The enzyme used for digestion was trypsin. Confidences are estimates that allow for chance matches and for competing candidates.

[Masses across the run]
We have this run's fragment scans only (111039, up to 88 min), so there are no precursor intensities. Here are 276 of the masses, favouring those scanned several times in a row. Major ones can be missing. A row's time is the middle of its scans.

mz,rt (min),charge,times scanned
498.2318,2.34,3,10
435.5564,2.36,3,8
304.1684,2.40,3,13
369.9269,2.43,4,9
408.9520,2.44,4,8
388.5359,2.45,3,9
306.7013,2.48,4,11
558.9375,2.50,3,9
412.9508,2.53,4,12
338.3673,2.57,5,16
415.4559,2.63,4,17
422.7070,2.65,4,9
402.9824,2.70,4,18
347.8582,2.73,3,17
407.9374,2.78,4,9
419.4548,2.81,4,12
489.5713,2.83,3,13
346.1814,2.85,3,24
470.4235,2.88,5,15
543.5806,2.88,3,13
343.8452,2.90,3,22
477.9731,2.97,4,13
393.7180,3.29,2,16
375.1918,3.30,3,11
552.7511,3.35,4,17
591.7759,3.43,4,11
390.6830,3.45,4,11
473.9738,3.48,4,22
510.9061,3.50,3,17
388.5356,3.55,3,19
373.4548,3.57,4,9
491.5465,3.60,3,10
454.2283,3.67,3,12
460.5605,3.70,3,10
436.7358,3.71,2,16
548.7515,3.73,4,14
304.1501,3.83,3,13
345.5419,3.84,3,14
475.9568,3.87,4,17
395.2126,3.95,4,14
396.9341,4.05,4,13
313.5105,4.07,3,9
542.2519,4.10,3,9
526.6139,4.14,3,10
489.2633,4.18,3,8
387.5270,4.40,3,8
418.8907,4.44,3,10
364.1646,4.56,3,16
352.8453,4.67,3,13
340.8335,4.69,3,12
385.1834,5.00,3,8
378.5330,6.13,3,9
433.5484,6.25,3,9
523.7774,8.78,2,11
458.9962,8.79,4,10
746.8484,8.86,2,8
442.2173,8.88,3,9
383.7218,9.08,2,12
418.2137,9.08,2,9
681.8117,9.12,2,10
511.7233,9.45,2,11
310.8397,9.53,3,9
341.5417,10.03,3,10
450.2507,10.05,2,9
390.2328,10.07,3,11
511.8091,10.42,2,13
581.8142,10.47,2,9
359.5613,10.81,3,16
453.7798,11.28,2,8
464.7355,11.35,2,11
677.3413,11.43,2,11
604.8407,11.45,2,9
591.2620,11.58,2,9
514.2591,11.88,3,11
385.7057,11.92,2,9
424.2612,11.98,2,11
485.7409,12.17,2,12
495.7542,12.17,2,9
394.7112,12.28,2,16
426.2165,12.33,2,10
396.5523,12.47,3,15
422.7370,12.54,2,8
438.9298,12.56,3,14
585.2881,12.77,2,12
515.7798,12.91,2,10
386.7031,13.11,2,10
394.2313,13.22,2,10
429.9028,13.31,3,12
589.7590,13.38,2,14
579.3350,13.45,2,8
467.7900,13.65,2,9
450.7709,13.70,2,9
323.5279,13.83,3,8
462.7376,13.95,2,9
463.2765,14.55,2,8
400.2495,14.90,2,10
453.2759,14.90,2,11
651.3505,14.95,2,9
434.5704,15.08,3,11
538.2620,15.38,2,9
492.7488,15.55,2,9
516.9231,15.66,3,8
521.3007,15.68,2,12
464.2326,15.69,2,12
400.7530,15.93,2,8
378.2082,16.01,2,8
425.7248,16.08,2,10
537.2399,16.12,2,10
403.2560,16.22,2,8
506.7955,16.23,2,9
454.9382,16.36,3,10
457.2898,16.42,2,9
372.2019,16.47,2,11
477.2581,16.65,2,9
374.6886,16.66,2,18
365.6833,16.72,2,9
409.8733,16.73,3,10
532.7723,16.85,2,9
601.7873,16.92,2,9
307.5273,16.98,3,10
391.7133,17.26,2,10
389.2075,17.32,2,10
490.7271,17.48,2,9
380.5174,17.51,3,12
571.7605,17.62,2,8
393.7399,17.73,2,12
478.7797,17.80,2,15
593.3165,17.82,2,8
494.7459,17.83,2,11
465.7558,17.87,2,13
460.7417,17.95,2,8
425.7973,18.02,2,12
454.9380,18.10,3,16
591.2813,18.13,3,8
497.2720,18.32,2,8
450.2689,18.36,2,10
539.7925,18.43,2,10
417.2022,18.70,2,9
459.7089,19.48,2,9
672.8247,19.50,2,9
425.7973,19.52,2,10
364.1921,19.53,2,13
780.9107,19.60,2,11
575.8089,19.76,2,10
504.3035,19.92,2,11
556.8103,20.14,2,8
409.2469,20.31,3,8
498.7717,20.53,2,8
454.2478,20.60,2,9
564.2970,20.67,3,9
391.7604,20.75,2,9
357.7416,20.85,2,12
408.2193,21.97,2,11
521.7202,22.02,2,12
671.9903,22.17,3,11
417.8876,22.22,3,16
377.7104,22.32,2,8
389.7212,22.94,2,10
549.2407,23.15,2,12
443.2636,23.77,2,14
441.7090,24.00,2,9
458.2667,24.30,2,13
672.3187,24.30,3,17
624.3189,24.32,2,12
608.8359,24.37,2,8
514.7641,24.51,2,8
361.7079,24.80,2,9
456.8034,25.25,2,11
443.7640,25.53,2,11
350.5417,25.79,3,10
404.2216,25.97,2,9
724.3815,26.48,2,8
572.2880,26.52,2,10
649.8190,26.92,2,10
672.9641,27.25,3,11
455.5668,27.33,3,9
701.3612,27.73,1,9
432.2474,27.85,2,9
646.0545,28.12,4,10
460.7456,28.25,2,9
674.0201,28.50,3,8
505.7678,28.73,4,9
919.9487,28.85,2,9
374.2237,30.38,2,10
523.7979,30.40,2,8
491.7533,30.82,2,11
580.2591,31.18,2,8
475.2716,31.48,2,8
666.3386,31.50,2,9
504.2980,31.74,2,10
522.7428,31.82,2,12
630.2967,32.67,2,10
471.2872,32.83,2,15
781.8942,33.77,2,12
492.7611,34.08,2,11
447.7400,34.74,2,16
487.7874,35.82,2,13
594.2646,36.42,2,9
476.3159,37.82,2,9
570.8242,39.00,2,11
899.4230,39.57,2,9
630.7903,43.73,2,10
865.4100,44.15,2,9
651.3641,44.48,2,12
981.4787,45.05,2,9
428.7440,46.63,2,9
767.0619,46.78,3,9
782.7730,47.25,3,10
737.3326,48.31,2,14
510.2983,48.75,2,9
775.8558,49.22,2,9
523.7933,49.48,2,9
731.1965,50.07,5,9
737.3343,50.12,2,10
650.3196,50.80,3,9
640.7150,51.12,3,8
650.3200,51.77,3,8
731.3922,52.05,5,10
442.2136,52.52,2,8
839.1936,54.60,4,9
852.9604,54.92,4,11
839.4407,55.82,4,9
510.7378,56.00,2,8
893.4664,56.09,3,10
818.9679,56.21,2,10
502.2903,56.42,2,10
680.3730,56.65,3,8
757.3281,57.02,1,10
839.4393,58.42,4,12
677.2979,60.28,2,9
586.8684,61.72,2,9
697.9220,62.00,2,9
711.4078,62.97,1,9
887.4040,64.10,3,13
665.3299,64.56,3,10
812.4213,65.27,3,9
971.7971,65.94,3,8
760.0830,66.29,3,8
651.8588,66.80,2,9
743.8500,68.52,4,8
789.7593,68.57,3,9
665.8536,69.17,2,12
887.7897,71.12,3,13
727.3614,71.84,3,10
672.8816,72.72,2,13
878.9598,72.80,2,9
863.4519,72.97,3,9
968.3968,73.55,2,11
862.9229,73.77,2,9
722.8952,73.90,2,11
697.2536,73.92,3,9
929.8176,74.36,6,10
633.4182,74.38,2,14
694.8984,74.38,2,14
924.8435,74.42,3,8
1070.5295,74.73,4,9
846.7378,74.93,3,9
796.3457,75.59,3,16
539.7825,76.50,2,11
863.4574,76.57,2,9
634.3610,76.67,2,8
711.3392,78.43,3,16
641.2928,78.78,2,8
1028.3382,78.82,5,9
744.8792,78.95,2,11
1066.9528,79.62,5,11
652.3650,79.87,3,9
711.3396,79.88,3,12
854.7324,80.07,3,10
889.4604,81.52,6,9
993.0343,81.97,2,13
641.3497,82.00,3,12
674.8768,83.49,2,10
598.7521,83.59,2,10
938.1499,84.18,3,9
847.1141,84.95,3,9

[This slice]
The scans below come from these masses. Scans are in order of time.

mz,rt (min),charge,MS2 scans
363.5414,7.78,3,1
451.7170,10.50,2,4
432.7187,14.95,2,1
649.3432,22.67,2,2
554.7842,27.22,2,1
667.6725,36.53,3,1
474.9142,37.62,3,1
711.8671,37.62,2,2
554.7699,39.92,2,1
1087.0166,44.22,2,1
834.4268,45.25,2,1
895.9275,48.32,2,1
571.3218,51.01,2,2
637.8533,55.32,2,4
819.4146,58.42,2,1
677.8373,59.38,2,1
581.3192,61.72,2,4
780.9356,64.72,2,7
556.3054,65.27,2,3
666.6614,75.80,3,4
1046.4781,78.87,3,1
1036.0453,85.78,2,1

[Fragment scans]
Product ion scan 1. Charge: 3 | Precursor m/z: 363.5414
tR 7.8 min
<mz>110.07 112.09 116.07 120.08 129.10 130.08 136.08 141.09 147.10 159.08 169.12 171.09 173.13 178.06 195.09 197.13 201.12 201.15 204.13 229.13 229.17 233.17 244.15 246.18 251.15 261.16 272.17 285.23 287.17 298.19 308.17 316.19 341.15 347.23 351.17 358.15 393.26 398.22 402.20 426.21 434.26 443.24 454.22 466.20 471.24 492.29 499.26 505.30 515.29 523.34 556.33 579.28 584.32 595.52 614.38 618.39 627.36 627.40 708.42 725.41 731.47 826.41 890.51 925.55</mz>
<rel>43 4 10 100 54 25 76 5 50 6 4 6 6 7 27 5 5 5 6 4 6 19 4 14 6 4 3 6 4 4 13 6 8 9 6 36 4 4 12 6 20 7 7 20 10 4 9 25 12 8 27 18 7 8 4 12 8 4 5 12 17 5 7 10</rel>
Call: YGHLLASTVK, 95% or YGHILASTVK, 5%
Mass alone cannot separate the I and L versions.
What each peak is for the first candidate:
| m/z | ion |
|---|---|
| 110.07 | Imm-H |
| 130.08 | y1-NH3 |
| 136.08 | Imm-Y |
| 246.18 | y2 |
| 308.17 | int GHL |
| 347.23 | y3 |
| 358.15 | b3 |
| 434.26 | y4 |
| 443.24 | a4 |
| 471.24 | b4 |
| 505.30 | y5 |
| 556.33 | a5 |
| 584.32 | b5 |
| 618.39 | y6 |
| 731.47 | y7 |
| 925.55 | y9 |

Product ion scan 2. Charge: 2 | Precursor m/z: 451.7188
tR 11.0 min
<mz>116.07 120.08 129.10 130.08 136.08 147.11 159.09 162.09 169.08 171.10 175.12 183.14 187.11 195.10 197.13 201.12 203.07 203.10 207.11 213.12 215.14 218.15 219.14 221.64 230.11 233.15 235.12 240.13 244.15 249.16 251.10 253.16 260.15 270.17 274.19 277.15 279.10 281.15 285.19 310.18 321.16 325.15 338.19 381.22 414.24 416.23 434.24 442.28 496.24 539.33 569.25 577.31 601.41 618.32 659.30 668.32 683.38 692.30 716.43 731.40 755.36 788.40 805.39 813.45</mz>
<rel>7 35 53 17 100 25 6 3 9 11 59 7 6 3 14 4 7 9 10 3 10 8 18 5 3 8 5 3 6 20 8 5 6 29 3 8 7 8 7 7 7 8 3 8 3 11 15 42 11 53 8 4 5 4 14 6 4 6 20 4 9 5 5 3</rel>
Call: ELYDYAK isolated at M+1, 80% or none of these, 20%
What each peak is:
| m/z | ion |
|---|---|
| 136.08 | Imm-Y |
| 147.11 | y1 |
| 201.12 | y2-NH3 |
| 215.14 | a2 |
| 218.15 | y2 |
| 381.22 | y3 |
| 496.24 | y4 |
| 659.30 | y5 |
| 755.36 | y6-NH3 |

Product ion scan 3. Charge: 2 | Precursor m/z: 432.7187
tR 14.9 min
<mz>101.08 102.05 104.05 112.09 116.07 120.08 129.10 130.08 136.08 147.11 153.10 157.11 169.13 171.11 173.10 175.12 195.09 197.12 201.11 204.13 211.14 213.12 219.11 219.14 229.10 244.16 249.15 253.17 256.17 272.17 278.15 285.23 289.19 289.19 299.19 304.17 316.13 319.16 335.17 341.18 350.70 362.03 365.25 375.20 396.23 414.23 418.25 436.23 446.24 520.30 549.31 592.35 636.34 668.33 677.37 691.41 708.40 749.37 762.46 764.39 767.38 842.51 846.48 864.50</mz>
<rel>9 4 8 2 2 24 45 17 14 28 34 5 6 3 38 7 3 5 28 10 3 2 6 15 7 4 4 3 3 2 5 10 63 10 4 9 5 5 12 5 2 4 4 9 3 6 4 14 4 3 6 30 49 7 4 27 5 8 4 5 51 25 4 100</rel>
Call: PMSLTGMK, 99%
What each peak is:
| m/z | ion |
|---|---|
| 104.05 | Imm-M |
| 129.10 | y1-H2O |
| 147.11 | y1 |
| 201.11 | a2 |
| 229.10 | b2 |
| 278.15 | y2 |
| 316.13 | b3 |
| 335.17 | y3 |
| 549.31 | y5 |
| 636.34 | y6 |
| 749.37 | y7-H2O |
| 767.38 | y7 |

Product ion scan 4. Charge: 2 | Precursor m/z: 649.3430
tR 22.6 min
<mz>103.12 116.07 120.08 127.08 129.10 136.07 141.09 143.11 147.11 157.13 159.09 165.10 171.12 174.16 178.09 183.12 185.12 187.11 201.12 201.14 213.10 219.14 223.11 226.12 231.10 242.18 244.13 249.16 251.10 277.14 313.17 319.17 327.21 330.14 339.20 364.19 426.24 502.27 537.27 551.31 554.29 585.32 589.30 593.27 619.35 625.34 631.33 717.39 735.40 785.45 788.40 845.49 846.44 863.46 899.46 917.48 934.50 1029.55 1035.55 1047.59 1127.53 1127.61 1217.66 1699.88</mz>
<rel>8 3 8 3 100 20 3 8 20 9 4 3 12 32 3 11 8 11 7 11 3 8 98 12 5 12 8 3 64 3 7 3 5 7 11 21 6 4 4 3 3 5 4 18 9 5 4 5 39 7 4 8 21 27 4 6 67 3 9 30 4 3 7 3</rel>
Call: SYLAQSPQLYK, 99%
What each peak is:
| m/z | ion |
|---|---|
| 129.10 | y1-H2O |
| 136.07 | Imm-Y |
| 223.11 | a2 |
| 226.12 | int PQ |
| 251.10 | b2 |
| 364.19 | b3 |
| 426.24 | int SPQL |
| 502.27 | int PQLY |
| 551.31 | y4 |
| 717.39 | y6-H2O |
| 735.40 | y6 |
| 846.44 | y7-NH3 |
| 863.46 | y7 |
| 917.48 | y8-NH3 |
| 934.50 | y8 |
| 1047.59 | y9 |

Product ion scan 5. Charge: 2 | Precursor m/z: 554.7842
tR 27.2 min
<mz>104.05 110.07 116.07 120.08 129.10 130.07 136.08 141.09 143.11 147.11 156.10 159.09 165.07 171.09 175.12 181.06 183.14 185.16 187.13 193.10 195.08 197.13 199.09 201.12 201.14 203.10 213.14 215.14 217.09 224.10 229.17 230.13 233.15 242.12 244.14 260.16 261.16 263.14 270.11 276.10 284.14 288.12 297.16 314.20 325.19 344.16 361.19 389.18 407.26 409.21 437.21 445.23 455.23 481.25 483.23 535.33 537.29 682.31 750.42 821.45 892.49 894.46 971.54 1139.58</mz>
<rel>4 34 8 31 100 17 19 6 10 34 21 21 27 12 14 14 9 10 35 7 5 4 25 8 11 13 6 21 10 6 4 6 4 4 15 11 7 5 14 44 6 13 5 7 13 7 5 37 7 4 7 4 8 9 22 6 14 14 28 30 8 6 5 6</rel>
Call: [+42.0106]-SSAASQQFLK, 90%
What each peak is:
| m/z | ion |
|---|---|
| 120.08 | Imm-F |
| 270.11 | b3-H2O |
| 288.12 | b3 |
| 535.33 | y4 |
| 750.42 | y6 |
| 821.45 | y7 |
| 892.49 | y8 |

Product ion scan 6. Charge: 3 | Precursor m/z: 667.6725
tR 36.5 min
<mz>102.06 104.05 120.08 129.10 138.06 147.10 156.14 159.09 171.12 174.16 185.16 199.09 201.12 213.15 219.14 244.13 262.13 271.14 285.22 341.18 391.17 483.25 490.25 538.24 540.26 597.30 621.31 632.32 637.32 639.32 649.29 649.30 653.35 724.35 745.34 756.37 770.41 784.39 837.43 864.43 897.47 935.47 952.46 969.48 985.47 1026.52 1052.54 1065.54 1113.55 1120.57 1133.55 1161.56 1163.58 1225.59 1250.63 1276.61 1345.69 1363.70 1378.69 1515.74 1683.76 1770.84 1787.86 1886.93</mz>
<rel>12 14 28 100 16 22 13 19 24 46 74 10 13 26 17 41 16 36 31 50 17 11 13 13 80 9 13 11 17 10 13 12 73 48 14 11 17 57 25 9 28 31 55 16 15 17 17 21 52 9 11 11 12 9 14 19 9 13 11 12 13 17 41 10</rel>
Call: LVNASHQNAIDISFVEDK isolated at M+1, 99%
What each peak is:
| m/z | ion |
|---|---|
| 102.06 | Imm-E |
| 120.08 | Imm-F |
| 129.10 | y1-H2O |
| 185.16 | a2 |
| 244.13 | y2-H2O |
| 490.25 | y4 |
| 637.32 | y5 |
| 724.35 | y6 |
| 837.43 | y7 |
| 864.43 | b8 |
| 935.47 | b9 |
| 952.46 | y8 |
| 1065.54 | y9 |
| 1163.58 | b11 |
| 1250.63 | y11 |
| 1345.69 | b13-H2O |
| 1363.70 | b13 |
| 1378.69 | y12 |
| 1515.74 | y13 |
| 1770.84 | y16-NH3 |
| 1787.86 | y16 |
| 1886.93 | y17 |

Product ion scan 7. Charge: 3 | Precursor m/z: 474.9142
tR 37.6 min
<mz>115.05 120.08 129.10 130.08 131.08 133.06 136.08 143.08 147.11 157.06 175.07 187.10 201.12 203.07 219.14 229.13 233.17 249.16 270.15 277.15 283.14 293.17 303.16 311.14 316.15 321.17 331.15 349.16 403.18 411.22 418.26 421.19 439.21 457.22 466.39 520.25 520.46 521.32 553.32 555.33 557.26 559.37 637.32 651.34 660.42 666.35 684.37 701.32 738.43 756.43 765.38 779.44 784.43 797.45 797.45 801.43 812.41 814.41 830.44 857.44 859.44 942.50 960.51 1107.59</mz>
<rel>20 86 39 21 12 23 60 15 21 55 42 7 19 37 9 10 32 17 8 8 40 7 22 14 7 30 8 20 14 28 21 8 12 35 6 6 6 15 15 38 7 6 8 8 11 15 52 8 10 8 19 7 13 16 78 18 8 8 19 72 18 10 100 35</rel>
Call: SDLFYLEHGTLK, 99%
What each peak is:
| m/z | ion |
|---|---|
| 120.08 | Imm-F |
| 136.08 | Imm-Y |
| 147.11 | y1 |
| 175.07 | a2 |
| 201.12 | y4-NH3²⁺ |
| 203.07 | b2 |
| 249.16 | int YL-CO |
| 277.15 | int YL |
| 283.14 | int FY-CO |
| 311.14 | int FY |
| 316.15 | b3 |
| 418.26 | y4 |
| 555.33 | y5 |
| 666.35 | y6-H2O |
| 684.37 | y6 |
| 779.44 | y7-H2O |
| 797.45 | y7 |
| 942.50 | y8-H2O |
| 960.51 | y8 |
| 1107.59 | y9 |

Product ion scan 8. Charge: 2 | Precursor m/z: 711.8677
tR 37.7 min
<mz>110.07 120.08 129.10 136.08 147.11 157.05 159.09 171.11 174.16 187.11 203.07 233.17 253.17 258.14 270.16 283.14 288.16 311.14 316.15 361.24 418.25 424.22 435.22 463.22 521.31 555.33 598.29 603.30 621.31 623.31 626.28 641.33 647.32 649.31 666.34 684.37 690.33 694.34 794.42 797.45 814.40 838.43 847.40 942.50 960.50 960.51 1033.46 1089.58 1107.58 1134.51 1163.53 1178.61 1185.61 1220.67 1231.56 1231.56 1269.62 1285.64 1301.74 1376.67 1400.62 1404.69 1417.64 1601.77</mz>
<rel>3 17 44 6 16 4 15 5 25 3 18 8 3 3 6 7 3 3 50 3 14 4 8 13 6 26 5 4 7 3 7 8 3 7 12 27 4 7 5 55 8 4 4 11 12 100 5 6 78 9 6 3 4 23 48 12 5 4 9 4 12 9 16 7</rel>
Same neutral mass as scan 7, in a different charge state and at about the same time. Recurring here: that scan's b2, b3, y1, y5, y6, y7, y8 and y9.
Call: SDLFYLEHGTLK, 99%
What each peak is:
| m/z | ion |
|---|---|
| 110.07 | Imm-H |
| 120.08 | Imm-F |
| 129.10 | y1-H2O |
| 136.08 | Imm-Y |
| 147.11 | y1 |
| 203.07 | b2 |
| 283.14 | int FY-CO |
| 288.16 | a3 |
| 311.14 | int FY |
| 316.15 | b3 |
| 361.24 | y3 |
| 424.22 | int LFY |
| 435.22 | a4 |
| 463.22 | b4 |
| 555.33 | y5 |
| 598.29 | a5 |
| 626.28 | b5 |
| 684.37 | y6 |
| 797.45 | y7 |
| 942.50 | y8-H2O |
| 960.51 | y8 |
| 1089.58 | y9-H2O |
| 1107.58 | y9 |
| 1163.53 | b10 |
| 1220.67 | y10 |

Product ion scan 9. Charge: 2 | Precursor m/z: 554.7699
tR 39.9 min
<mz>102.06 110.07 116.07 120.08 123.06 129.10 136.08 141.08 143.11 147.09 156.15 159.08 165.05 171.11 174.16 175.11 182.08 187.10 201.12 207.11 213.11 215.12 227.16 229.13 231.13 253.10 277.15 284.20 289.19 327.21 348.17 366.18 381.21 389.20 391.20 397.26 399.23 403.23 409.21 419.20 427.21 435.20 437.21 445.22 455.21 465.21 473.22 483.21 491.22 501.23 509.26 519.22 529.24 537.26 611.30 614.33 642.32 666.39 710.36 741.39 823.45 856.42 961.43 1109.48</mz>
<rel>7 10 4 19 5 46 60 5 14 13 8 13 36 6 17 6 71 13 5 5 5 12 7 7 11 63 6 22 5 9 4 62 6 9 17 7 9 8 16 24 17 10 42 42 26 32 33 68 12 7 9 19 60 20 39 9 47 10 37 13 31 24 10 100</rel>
Call: DHIYIVDAY, 99%
What each peak is:
| m/z | ion |
|---|---|
| 110.07 | Imm-H |
| 136.08 | Imm-Y |
| 182.08 | y1 |
| 253.10 | b2 |
| 348.17 | b3-H2O |
| 366.18 | b3 |
| 529.24 | b4 |
| 614.33 | a5 |
| 642.32 | b5 |
| 741.39 | b6 |
| 856.42 | b7 |

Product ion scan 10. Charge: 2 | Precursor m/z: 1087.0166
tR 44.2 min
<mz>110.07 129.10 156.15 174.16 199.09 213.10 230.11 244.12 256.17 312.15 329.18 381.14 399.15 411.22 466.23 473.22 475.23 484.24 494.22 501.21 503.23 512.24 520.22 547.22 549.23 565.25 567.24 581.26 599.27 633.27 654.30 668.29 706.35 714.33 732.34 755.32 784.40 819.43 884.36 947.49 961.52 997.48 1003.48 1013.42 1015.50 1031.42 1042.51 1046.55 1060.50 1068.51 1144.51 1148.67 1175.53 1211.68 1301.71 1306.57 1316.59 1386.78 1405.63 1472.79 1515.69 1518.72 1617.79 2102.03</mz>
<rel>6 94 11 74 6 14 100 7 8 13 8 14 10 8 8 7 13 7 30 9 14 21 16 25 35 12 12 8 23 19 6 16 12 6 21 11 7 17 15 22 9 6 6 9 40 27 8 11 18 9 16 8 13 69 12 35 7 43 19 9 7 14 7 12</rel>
Call: ENPDVVLVMDGGQGTELENR isolated at M+1, 90%
What each peak is:
| m/z | ion |
|---|---|
| 654.30 | b6 |
| 1003.48 | y9 |
| 1060.50 | y10 |
| 1175.53 | y11 |
| 1306.57 | y12 |
| 1405.63 | y13 |
| 1518.72 | y14 |
| 1617.79 | y15 |

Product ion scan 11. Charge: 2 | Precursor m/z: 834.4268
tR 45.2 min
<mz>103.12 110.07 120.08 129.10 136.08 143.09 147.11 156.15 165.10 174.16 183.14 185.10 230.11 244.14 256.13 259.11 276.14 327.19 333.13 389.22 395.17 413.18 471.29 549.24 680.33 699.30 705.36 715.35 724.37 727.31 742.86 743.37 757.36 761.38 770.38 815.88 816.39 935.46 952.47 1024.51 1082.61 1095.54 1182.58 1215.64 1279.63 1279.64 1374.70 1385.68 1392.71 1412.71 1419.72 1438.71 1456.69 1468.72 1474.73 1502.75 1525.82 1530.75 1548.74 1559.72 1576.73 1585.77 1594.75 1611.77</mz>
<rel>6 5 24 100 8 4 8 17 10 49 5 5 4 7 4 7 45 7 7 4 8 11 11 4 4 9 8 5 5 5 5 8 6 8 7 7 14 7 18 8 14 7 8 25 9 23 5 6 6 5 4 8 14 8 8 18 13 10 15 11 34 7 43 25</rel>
Call: FQLPSAAFTSM[+15.9949]PQVK, 99%
What each peak is:
| m/z | ion |
|---|---|
| 120.08 | Imm-F |
| 129.10 | y1-H2O |
| 147.11 | y1 |
| 230.11 | int SAA |
| 256.13 | int PSA |
| 259.11 | b2-NH3 |
| 276.14 | b2 |
| 389.22 | b3 |
| 471.29 | y4 |
| 705.36 | y6 |
| 935.46 | y8-H2O |
| 1024.51 | y9 |
| 1095.54 | y10 |
| 1182.58 | y11 |
| 1215.64 | y12-CH4SO |
| 1279.64 | y12 |
| 1374.70 | y13-H2O |
| 1392.71 | y13 |
| 1502.75 | y14-H2O |

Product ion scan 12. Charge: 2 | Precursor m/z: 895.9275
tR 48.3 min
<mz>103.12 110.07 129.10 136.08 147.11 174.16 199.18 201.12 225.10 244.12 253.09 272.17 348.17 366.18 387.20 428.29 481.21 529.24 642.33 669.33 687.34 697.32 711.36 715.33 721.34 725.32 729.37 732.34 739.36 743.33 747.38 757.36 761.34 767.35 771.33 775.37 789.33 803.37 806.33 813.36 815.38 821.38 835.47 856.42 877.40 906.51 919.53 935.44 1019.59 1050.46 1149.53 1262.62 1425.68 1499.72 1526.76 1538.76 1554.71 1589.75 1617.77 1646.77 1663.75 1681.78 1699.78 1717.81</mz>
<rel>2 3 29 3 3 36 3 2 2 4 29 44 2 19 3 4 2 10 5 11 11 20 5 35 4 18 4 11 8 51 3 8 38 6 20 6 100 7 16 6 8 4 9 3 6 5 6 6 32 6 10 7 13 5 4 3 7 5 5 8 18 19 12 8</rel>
Compared with scan 9, this peptide measures about 682.32 Da heavier. Shared peaks include that scan's b2, b3, b4, b5 and b7.
Call: DHIYIVDAYAGWDPR, 98%
What each peak is:
| m/z | ion |
|---|---|
| 110.07 | Imm-H |
| 136.08 | Imm-Y |
| 225.10 | a2 |
| 253.09 | b2 |
| 272.17 | y2 |
| 348.17 | b3-H2O |
| 366.18 | b3 |
| 387.20 | y3 |
| 529.24 | b4 |
| 642.33 | b5 |
| 856.42 | b7 |
| 935.44 | y8 |
| 1050.46 | y9 |
| 1149.53 | y10 |
| 1262.62 | y11 |
| 1425.68 | y12 |
| 1538.76 | y13 |

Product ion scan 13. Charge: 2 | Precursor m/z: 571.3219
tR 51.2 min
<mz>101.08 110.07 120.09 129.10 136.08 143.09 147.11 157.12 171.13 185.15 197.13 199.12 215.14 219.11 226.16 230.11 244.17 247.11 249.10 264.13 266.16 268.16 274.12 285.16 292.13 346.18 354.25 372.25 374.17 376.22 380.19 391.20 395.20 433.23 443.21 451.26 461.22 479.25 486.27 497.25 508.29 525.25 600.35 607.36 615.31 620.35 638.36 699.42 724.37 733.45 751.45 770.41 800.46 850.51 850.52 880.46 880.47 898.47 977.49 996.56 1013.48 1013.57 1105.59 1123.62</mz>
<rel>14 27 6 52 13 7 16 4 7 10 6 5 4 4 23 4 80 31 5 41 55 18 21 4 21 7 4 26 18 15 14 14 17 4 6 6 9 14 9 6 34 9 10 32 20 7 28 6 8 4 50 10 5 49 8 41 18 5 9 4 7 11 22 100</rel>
Call: QYVLEHKPK, 99%
What each peak is:
| m/z | ion |
|---|---|
| 110.07 | Imm-H |
| 136.08 | Imm-Y |
| 147.11 | y1 |
| 226.16 | y2-H2O |
| 244.17 | y2 |
| 264.13 | a2 |
| 274.12 | b2-H2O |
| 292.13 | b2 |
| 354.25 | y3-H2O |
| 374.17 | b3-NH3 |
| 376.22 | y6²⁺ |
| 380.19 | int LEH |
| 391.20 | b3 |
| 395.20 | int EHK |
| 486.27 | b4-H2O |
| 615.31 | b5-H2O |
| 620.35 | y5-H2O |
| 638.36 | y5 |
| 751.45 | y6 |
| 850.52 | y7 |
| 880.46 | b7-H2O |
| 898.47 | b7 |
| 996.56 | y8-NH3 |
| 1013.57 | y8 |

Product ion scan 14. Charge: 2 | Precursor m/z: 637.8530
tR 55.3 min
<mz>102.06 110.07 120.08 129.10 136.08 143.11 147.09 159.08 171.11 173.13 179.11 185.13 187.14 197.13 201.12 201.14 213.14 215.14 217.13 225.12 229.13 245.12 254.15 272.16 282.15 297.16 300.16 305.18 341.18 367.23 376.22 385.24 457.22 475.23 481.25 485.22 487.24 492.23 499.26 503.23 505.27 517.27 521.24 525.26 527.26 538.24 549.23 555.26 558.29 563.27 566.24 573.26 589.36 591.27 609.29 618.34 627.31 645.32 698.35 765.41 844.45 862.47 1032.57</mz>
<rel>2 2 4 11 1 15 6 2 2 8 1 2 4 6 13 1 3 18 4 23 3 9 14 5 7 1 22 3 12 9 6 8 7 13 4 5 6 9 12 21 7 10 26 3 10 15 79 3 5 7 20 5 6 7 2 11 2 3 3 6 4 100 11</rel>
Call: ELGIPFIEASAK, 99%
What each peak is:
| m/z | ion |
|---|---|
| 102.06 | a1 |
| 120.08 | Imm-F |
| 201.12 | y2-NH3 |
| 215.14 | a2 |
| 225.12 | b2-H2O |
| 272.16 | a3 |
| 300.16 | b3 |
| 305.18 | y3 |
| 376.22 | y4 |
| 487.24 | y5-H2O |
| 505.27 | y5 |
| 558.29 | int PFIEA |
| 618.34 | y6 |
| 645.32 | int PFIEAS |
| 765.41 | y7 |
| 844.45 | y8-H2O |
| 862.47 | y8 |
| 1032.57 | y10 |

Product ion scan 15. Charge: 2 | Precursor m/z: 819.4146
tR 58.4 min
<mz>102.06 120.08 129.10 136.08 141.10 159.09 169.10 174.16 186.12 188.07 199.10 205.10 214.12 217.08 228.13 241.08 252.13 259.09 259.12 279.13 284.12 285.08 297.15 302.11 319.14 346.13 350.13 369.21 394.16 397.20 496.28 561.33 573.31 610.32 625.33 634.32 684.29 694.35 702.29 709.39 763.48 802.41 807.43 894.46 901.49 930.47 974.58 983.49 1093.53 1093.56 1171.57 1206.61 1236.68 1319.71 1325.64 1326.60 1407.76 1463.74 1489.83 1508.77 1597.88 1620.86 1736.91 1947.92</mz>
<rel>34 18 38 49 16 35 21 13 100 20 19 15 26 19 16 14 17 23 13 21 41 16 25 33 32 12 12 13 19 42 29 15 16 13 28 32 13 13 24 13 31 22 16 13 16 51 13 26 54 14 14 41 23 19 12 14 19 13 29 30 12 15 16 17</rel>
Call: KYNVEPAQYLINW, 90%
What each peak is:
| m/z | ion |
|---|---|
| 136.08 | Imm-Y |
| 159.09 | Imm-W |
| 205.10 | y1 |
| 302.11 | y2-NH3 |
| 319.14 | y2 |
| 634.32 | b5 |
| 802.41 | b7 |
| 930.47 | b8 |
| 1093.53 | b9 |
| 1206.61 | b10 |
| 1319.71 | b11 |

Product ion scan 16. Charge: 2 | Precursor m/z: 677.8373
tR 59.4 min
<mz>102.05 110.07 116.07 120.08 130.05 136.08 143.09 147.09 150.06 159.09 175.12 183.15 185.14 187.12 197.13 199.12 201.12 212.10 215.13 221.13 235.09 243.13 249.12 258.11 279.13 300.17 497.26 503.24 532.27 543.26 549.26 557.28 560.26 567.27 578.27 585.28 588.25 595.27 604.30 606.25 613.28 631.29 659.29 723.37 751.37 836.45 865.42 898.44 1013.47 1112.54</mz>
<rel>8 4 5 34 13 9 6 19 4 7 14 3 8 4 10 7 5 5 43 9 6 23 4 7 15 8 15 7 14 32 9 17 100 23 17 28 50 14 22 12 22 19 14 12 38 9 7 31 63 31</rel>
Call: ELVDFFNDVTR, 99%
What each peak is:
| m/z | ion |
|---|---|
| 102.05 | a1 |
| 120.08 | Imm-F |
| 175.12 | y1 |
| 243.13 | b2 |
| 604.30 | b5 |
| 723.37 | a6 |
| 751.37 | b6 |
| 865.42 | b7 |
| 898.44 | y7 |
| 1013.47 | y8 |
| 1112.54 | y9 |

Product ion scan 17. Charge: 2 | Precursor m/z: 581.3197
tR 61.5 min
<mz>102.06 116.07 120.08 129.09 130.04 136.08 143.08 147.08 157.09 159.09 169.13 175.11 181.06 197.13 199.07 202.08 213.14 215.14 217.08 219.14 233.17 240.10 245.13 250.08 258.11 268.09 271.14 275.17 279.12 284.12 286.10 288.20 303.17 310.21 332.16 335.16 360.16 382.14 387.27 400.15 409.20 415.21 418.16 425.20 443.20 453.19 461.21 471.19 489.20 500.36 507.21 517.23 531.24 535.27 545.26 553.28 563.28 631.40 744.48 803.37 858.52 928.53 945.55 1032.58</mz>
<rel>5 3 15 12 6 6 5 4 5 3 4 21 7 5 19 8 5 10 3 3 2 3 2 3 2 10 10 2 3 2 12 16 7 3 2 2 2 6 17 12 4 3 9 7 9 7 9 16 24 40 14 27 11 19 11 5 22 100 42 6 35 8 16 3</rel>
Call: [+42.0106]-SSSNIMLVLR, 99%
What each peak is:
| m/z | ion |
|---|---|
| 102.06 | a1 |
| 199.07 | b2-H2O |
| 202.08 | int SN |
| 217.08 | b2 |
| 245.13 | int IM |
| 286.10 | b3-H2O |
| 288.20 | y2 |
| 387.27 | y3 |
| 400.15 | b4-H2O |
| 418.16 | b4 |
| 500.36 | y4 |
| 531.24 | b5 |
| 631.40 | y5 |
| 744.48 | y6 |
| 858.52 | y7 |
| 928.53 | y8-NH3 |
| 945.55 | y8 |
| 1032.58 | y9 |

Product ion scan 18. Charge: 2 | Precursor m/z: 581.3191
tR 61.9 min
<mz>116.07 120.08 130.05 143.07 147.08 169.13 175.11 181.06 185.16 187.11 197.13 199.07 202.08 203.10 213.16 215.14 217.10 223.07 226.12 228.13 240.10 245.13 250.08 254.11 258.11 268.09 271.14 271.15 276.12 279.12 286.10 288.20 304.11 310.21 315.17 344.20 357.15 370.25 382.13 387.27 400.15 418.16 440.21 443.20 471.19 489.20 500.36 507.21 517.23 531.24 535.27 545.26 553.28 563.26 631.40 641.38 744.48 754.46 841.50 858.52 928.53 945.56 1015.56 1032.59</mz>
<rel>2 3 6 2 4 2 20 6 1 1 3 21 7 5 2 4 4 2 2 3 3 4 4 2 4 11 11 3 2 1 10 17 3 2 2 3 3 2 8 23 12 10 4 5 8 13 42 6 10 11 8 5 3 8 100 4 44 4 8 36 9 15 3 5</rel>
The same precursor as scan 17 and at about the same time. The peaks in common include that scan's b5, y3, y4, y5, y6, y7, y8 and y9.
Call: [+42.0106]-SSSNIMLVLR, 99%
What each peak is:
| m/z | ion |
|---|---|
| 130.05 | b1 |
| 185.16 | int LV-CO |
| 199.07 | b2-H2O |
| 202.08 | int SN |
| 213.16 | int LV |
| 228.13 | int NI |
| 245.13 | int IM |
| 276.12 | a3 |
| 286.10 | b3-H2O |
| 304.11 | b3 |
| 315.17 | int SNI |
| 344.20 | int MLV |
| 370.25 | y3-NH3 |
| 387.27 | y3 |
| 400.15 | b4-H2O |
| 418.16 | b4 |
| 500.36 | y4 |
| 531.24 | b5 |
| 631.40 | y5 |
| 744.48 | y6 |
| 841.50 | y7-NH3 |
| 858.52 | y7 |
| 928.53 | y8-NH3 |
| 945.56 | y8 |
| 1015.56 | y9-NH3 |
| 1032.59 | y9 |

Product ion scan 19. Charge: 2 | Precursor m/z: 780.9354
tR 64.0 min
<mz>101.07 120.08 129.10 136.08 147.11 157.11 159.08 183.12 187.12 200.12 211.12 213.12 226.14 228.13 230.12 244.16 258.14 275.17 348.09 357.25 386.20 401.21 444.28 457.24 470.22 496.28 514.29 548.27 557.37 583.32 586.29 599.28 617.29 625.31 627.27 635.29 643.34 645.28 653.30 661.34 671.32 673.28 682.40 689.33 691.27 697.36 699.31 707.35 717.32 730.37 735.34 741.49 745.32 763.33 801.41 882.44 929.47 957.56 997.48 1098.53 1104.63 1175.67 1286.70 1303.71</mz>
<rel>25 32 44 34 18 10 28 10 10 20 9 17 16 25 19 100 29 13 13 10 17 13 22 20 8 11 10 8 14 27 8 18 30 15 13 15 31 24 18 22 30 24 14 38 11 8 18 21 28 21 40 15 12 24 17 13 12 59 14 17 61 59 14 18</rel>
Call: TGVQAFSEALLSIPK, 99%
What each peak is:
| m/z | ion |
|---|---|
| 101.07 | Imm-Q |
| 120.08 | Imm-F |
| 159.08 | b2 |
| 244.16 | y2 |
| 258.14 | b3 |
| 357.25 | y3 |
| 386.20 | b4 |
| 444.28 | y4 |
| 457.24 | b5 |
| 557.37 | y5 |
| 586.29 | b6-H2O |
| 741.49 | y7 |
| 957.56 | y9 |
| 1104.63 | y10 |
| 1175.67 | y11 |
| 1286.70 | y12-NH3 |
| 1303.71 | y12 |

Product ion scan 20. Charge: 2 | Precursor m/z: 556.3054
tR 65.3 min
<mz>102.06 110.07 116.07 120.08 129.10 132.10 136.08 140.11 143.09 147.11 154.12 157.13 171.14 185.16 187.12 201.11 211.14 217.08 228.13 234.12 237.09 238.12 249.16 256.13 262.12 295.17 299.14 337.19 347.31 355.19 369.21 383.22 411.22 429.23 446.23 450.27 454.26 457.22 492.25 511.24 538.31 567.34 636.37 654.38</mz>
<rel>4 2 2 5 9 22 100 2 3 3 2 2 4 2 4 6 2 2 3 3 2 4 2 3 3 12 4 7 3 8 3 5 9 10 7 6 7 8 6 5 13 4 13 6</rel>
Call: LPASVVSYYL, 99%
What each peak is:
| m/z | ion |
|---|---|
| 132.10 | y1 |
| 136.08 | Imm-Y |
| 211.14 | b2 |
| 238.12 | int PAS-H2O |
| 256.13 | int PAS |
| 295.17 | y2 |
| 355.19 | int PASV |
| 369.21 | b4 |
| 450.27 | b5-H2O |
| 454.26 | int PASVV |
| 567.34 | b6 |
| 636.37 | b7-H2O |
| 654.38 | b7 |

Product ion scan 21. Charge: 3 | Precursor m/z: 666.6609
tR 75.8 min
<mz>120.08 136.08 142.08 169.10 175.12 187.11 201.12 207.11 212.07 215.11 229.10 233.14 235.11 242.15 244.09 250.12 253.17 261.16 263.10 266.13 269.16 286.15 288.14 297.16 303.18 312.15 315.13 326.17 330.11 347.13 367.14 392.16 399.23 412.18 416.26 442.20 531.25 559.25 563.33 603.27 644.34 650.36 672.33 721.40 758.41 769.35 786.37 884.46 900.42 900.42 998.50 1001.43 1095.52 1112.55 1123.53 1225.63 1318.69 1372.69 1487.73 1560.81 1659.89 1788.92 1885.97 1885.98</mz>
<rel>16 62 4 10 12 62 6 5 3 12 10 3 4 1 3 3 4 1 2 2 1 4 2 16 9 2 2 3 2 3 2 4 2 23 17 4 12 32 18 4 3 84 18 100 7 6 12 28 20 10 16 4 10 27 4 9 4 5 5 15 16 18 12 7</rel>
Call: DVPAQDFINNYASFLQR, 99%
What each peak is:
| m/z | ion |
|---|---|
| 120.08 | Imm-F |
| 136.08 | Imm-Y |
| 175.12 | y1 |
| 187.11 | a2 |
| 207.11 | int YA-CO |
| 215.11 | b2 |
| 235.11 | int YA |
| 242.15 | int LQ |
| 244.09 | int QD |
| 261.16 | int FI |
| 263.10 | int DF |
| 286.15 | y2-NH3 |
| 297.16 | int PAQ |
| 303.18 | y2 |
| 312.15 | b3 |
| 315.13 | int AQD |
| 392.16 | int NNY |
| 399.23 | y3-NH3 |
| 412.18 | int PAQD |
| 416.26 | y3 |
| 559.25 | int PAQDF |
| 563.33 | y4 |
| 650.36 | y5 |
| 672.33 | int PAQDFI |
| 721.40 | y6 |
| 884.46 | y7 |
| 998.50 | y8 |
| 1095.52 | y9-NH3 |
| 1112.55 | y9 |
| 1225.63 | y10 |
| 1372.69 | y11 |
| 1487.73 | y12 |

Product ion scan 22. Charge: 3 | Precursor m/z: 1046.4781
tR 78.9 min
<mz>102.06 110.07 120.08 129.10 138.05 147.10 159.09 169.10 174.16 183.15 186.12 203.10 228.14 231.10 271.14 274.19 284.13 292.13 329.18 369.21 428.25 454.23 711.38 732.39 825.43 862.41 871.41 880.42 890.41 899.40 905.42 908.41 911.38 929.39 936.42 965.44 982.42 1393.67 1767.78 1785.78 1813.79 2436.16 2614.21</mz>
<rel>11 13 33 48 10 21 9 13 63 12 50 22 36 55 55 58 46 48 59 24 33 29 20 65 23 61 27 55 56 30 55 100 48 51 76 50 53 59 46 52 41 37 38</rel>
Call: TEYQLLDIDDGFLSLM[+15.9949]NMDGDTKDDVR isolated at M+2, 35% or TEYQLLDIDDGFLSLMNM[+15.9949]DGDTKDDVR isolated at M+2, 25% or none of these, 40%
These differ only in where the modification sits.
What each peak is for the first candidate:
| m/z | ion |
|---|---|
| 102.06 | Imm-E |
| 120.08 | Imm-F |
| 203.10 | a2 |
| 231.10 | b2 |
| 274.19 | y2 |
| 905.42 | y8 |
| 965.44 | y17²⁺ |
| 2614.21 | y23 |

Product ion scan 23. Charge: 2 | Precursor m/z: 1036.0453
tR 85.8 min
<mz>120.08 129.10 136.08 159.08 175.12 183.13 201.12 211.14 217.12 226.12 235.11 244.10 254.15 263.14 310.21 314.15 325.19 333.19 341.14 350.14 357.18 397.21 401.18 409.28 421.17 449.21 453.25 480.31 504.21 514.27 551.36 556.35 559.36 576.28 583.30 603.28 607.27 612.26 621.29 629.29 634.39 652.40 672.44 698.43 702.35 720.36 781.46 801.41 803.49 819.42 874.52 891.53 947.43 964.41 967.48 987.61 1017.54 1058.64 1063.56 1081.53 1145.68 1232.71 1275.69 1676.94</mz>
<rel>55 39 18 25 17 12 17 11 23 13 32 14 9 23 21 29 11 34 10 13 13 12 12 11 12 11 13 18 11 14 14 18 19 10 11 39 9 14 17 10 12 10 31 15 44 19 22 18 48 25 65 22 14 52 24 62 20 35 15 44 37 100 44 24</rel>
Call: VYADATVVFPLVVAATFASE isolated at M+1, 80% or none of these, 20%
What each peak is:
| m/z | ion |
|---|---|
| 120.08 | Imm-F |
| 136.08 | Imm-Y |
| 263.14 | b2 |
| 310.21 | int PLV |
| 350.14 | int YAD |
| 409.28 | int PLVV |
| 421.17 | int YADA |
| 449.21 | b4 |
| 551.36 | int PLVVAA |
| 603.28 | b6-H2O |
| 607.27 | y6-H2O |
| 621.29 | b6 |
| 702.35 | b7-H2O |
| 720.36 | b7 |
| 801.41 | b8-H2O |
| 819.42 | b8 |
| 1063.56 | b10 |
| 1275.69 | b12 |

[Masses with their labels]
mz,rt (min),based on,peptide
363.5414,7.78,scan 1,YGHLLASTVK
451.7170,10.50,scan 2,ELYDYAK isolated at M+1 (uncertain)
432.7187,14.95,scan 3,PMSLTGMK
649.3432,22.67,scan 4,SYLAQSPQLYK
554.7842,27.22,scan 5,[+42.0106]-SSAASQQFLK
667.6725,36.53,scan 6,LVNASHQNAIDISFVEDK isolated at M+1
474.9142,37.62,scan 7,SDLFYLEHGTLK
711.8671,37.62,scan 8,SDLFYLEHGTLK
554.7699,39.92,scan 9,DHIYIVDAY
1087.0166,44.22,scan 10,ENPDVVLVMDGGQGTELENR isolated at M+1
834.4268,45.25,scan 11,FQLPSAAFTSM[+15.9949]PQVK
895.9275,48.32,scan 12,DHIYIVDAYAGWDPR
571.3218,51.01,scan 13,QYVLEHKPK
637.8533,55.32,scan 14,ELGIPFIEASAK
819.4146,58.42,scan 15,KYNVEPAQYLINW
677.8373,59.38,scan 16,ELVDFFNDVTR
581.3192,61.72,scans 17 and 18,[+42.0106]-SSSNIMLVLR
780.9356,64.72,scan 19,TGVQAFSEALLSIPK
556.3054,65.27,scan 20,LPASVVSYYL
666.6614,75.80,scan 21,DVPAQDFINNYASFLQR
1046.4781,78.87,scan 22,TEYQLLDIDDGFLSLM[+15.9949]NMDGDTKDDVR isolated at M+2 (only a guess)
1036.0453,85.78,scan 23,VYADATVVFPLVVAATFASE isolated at M+1 (uncertain)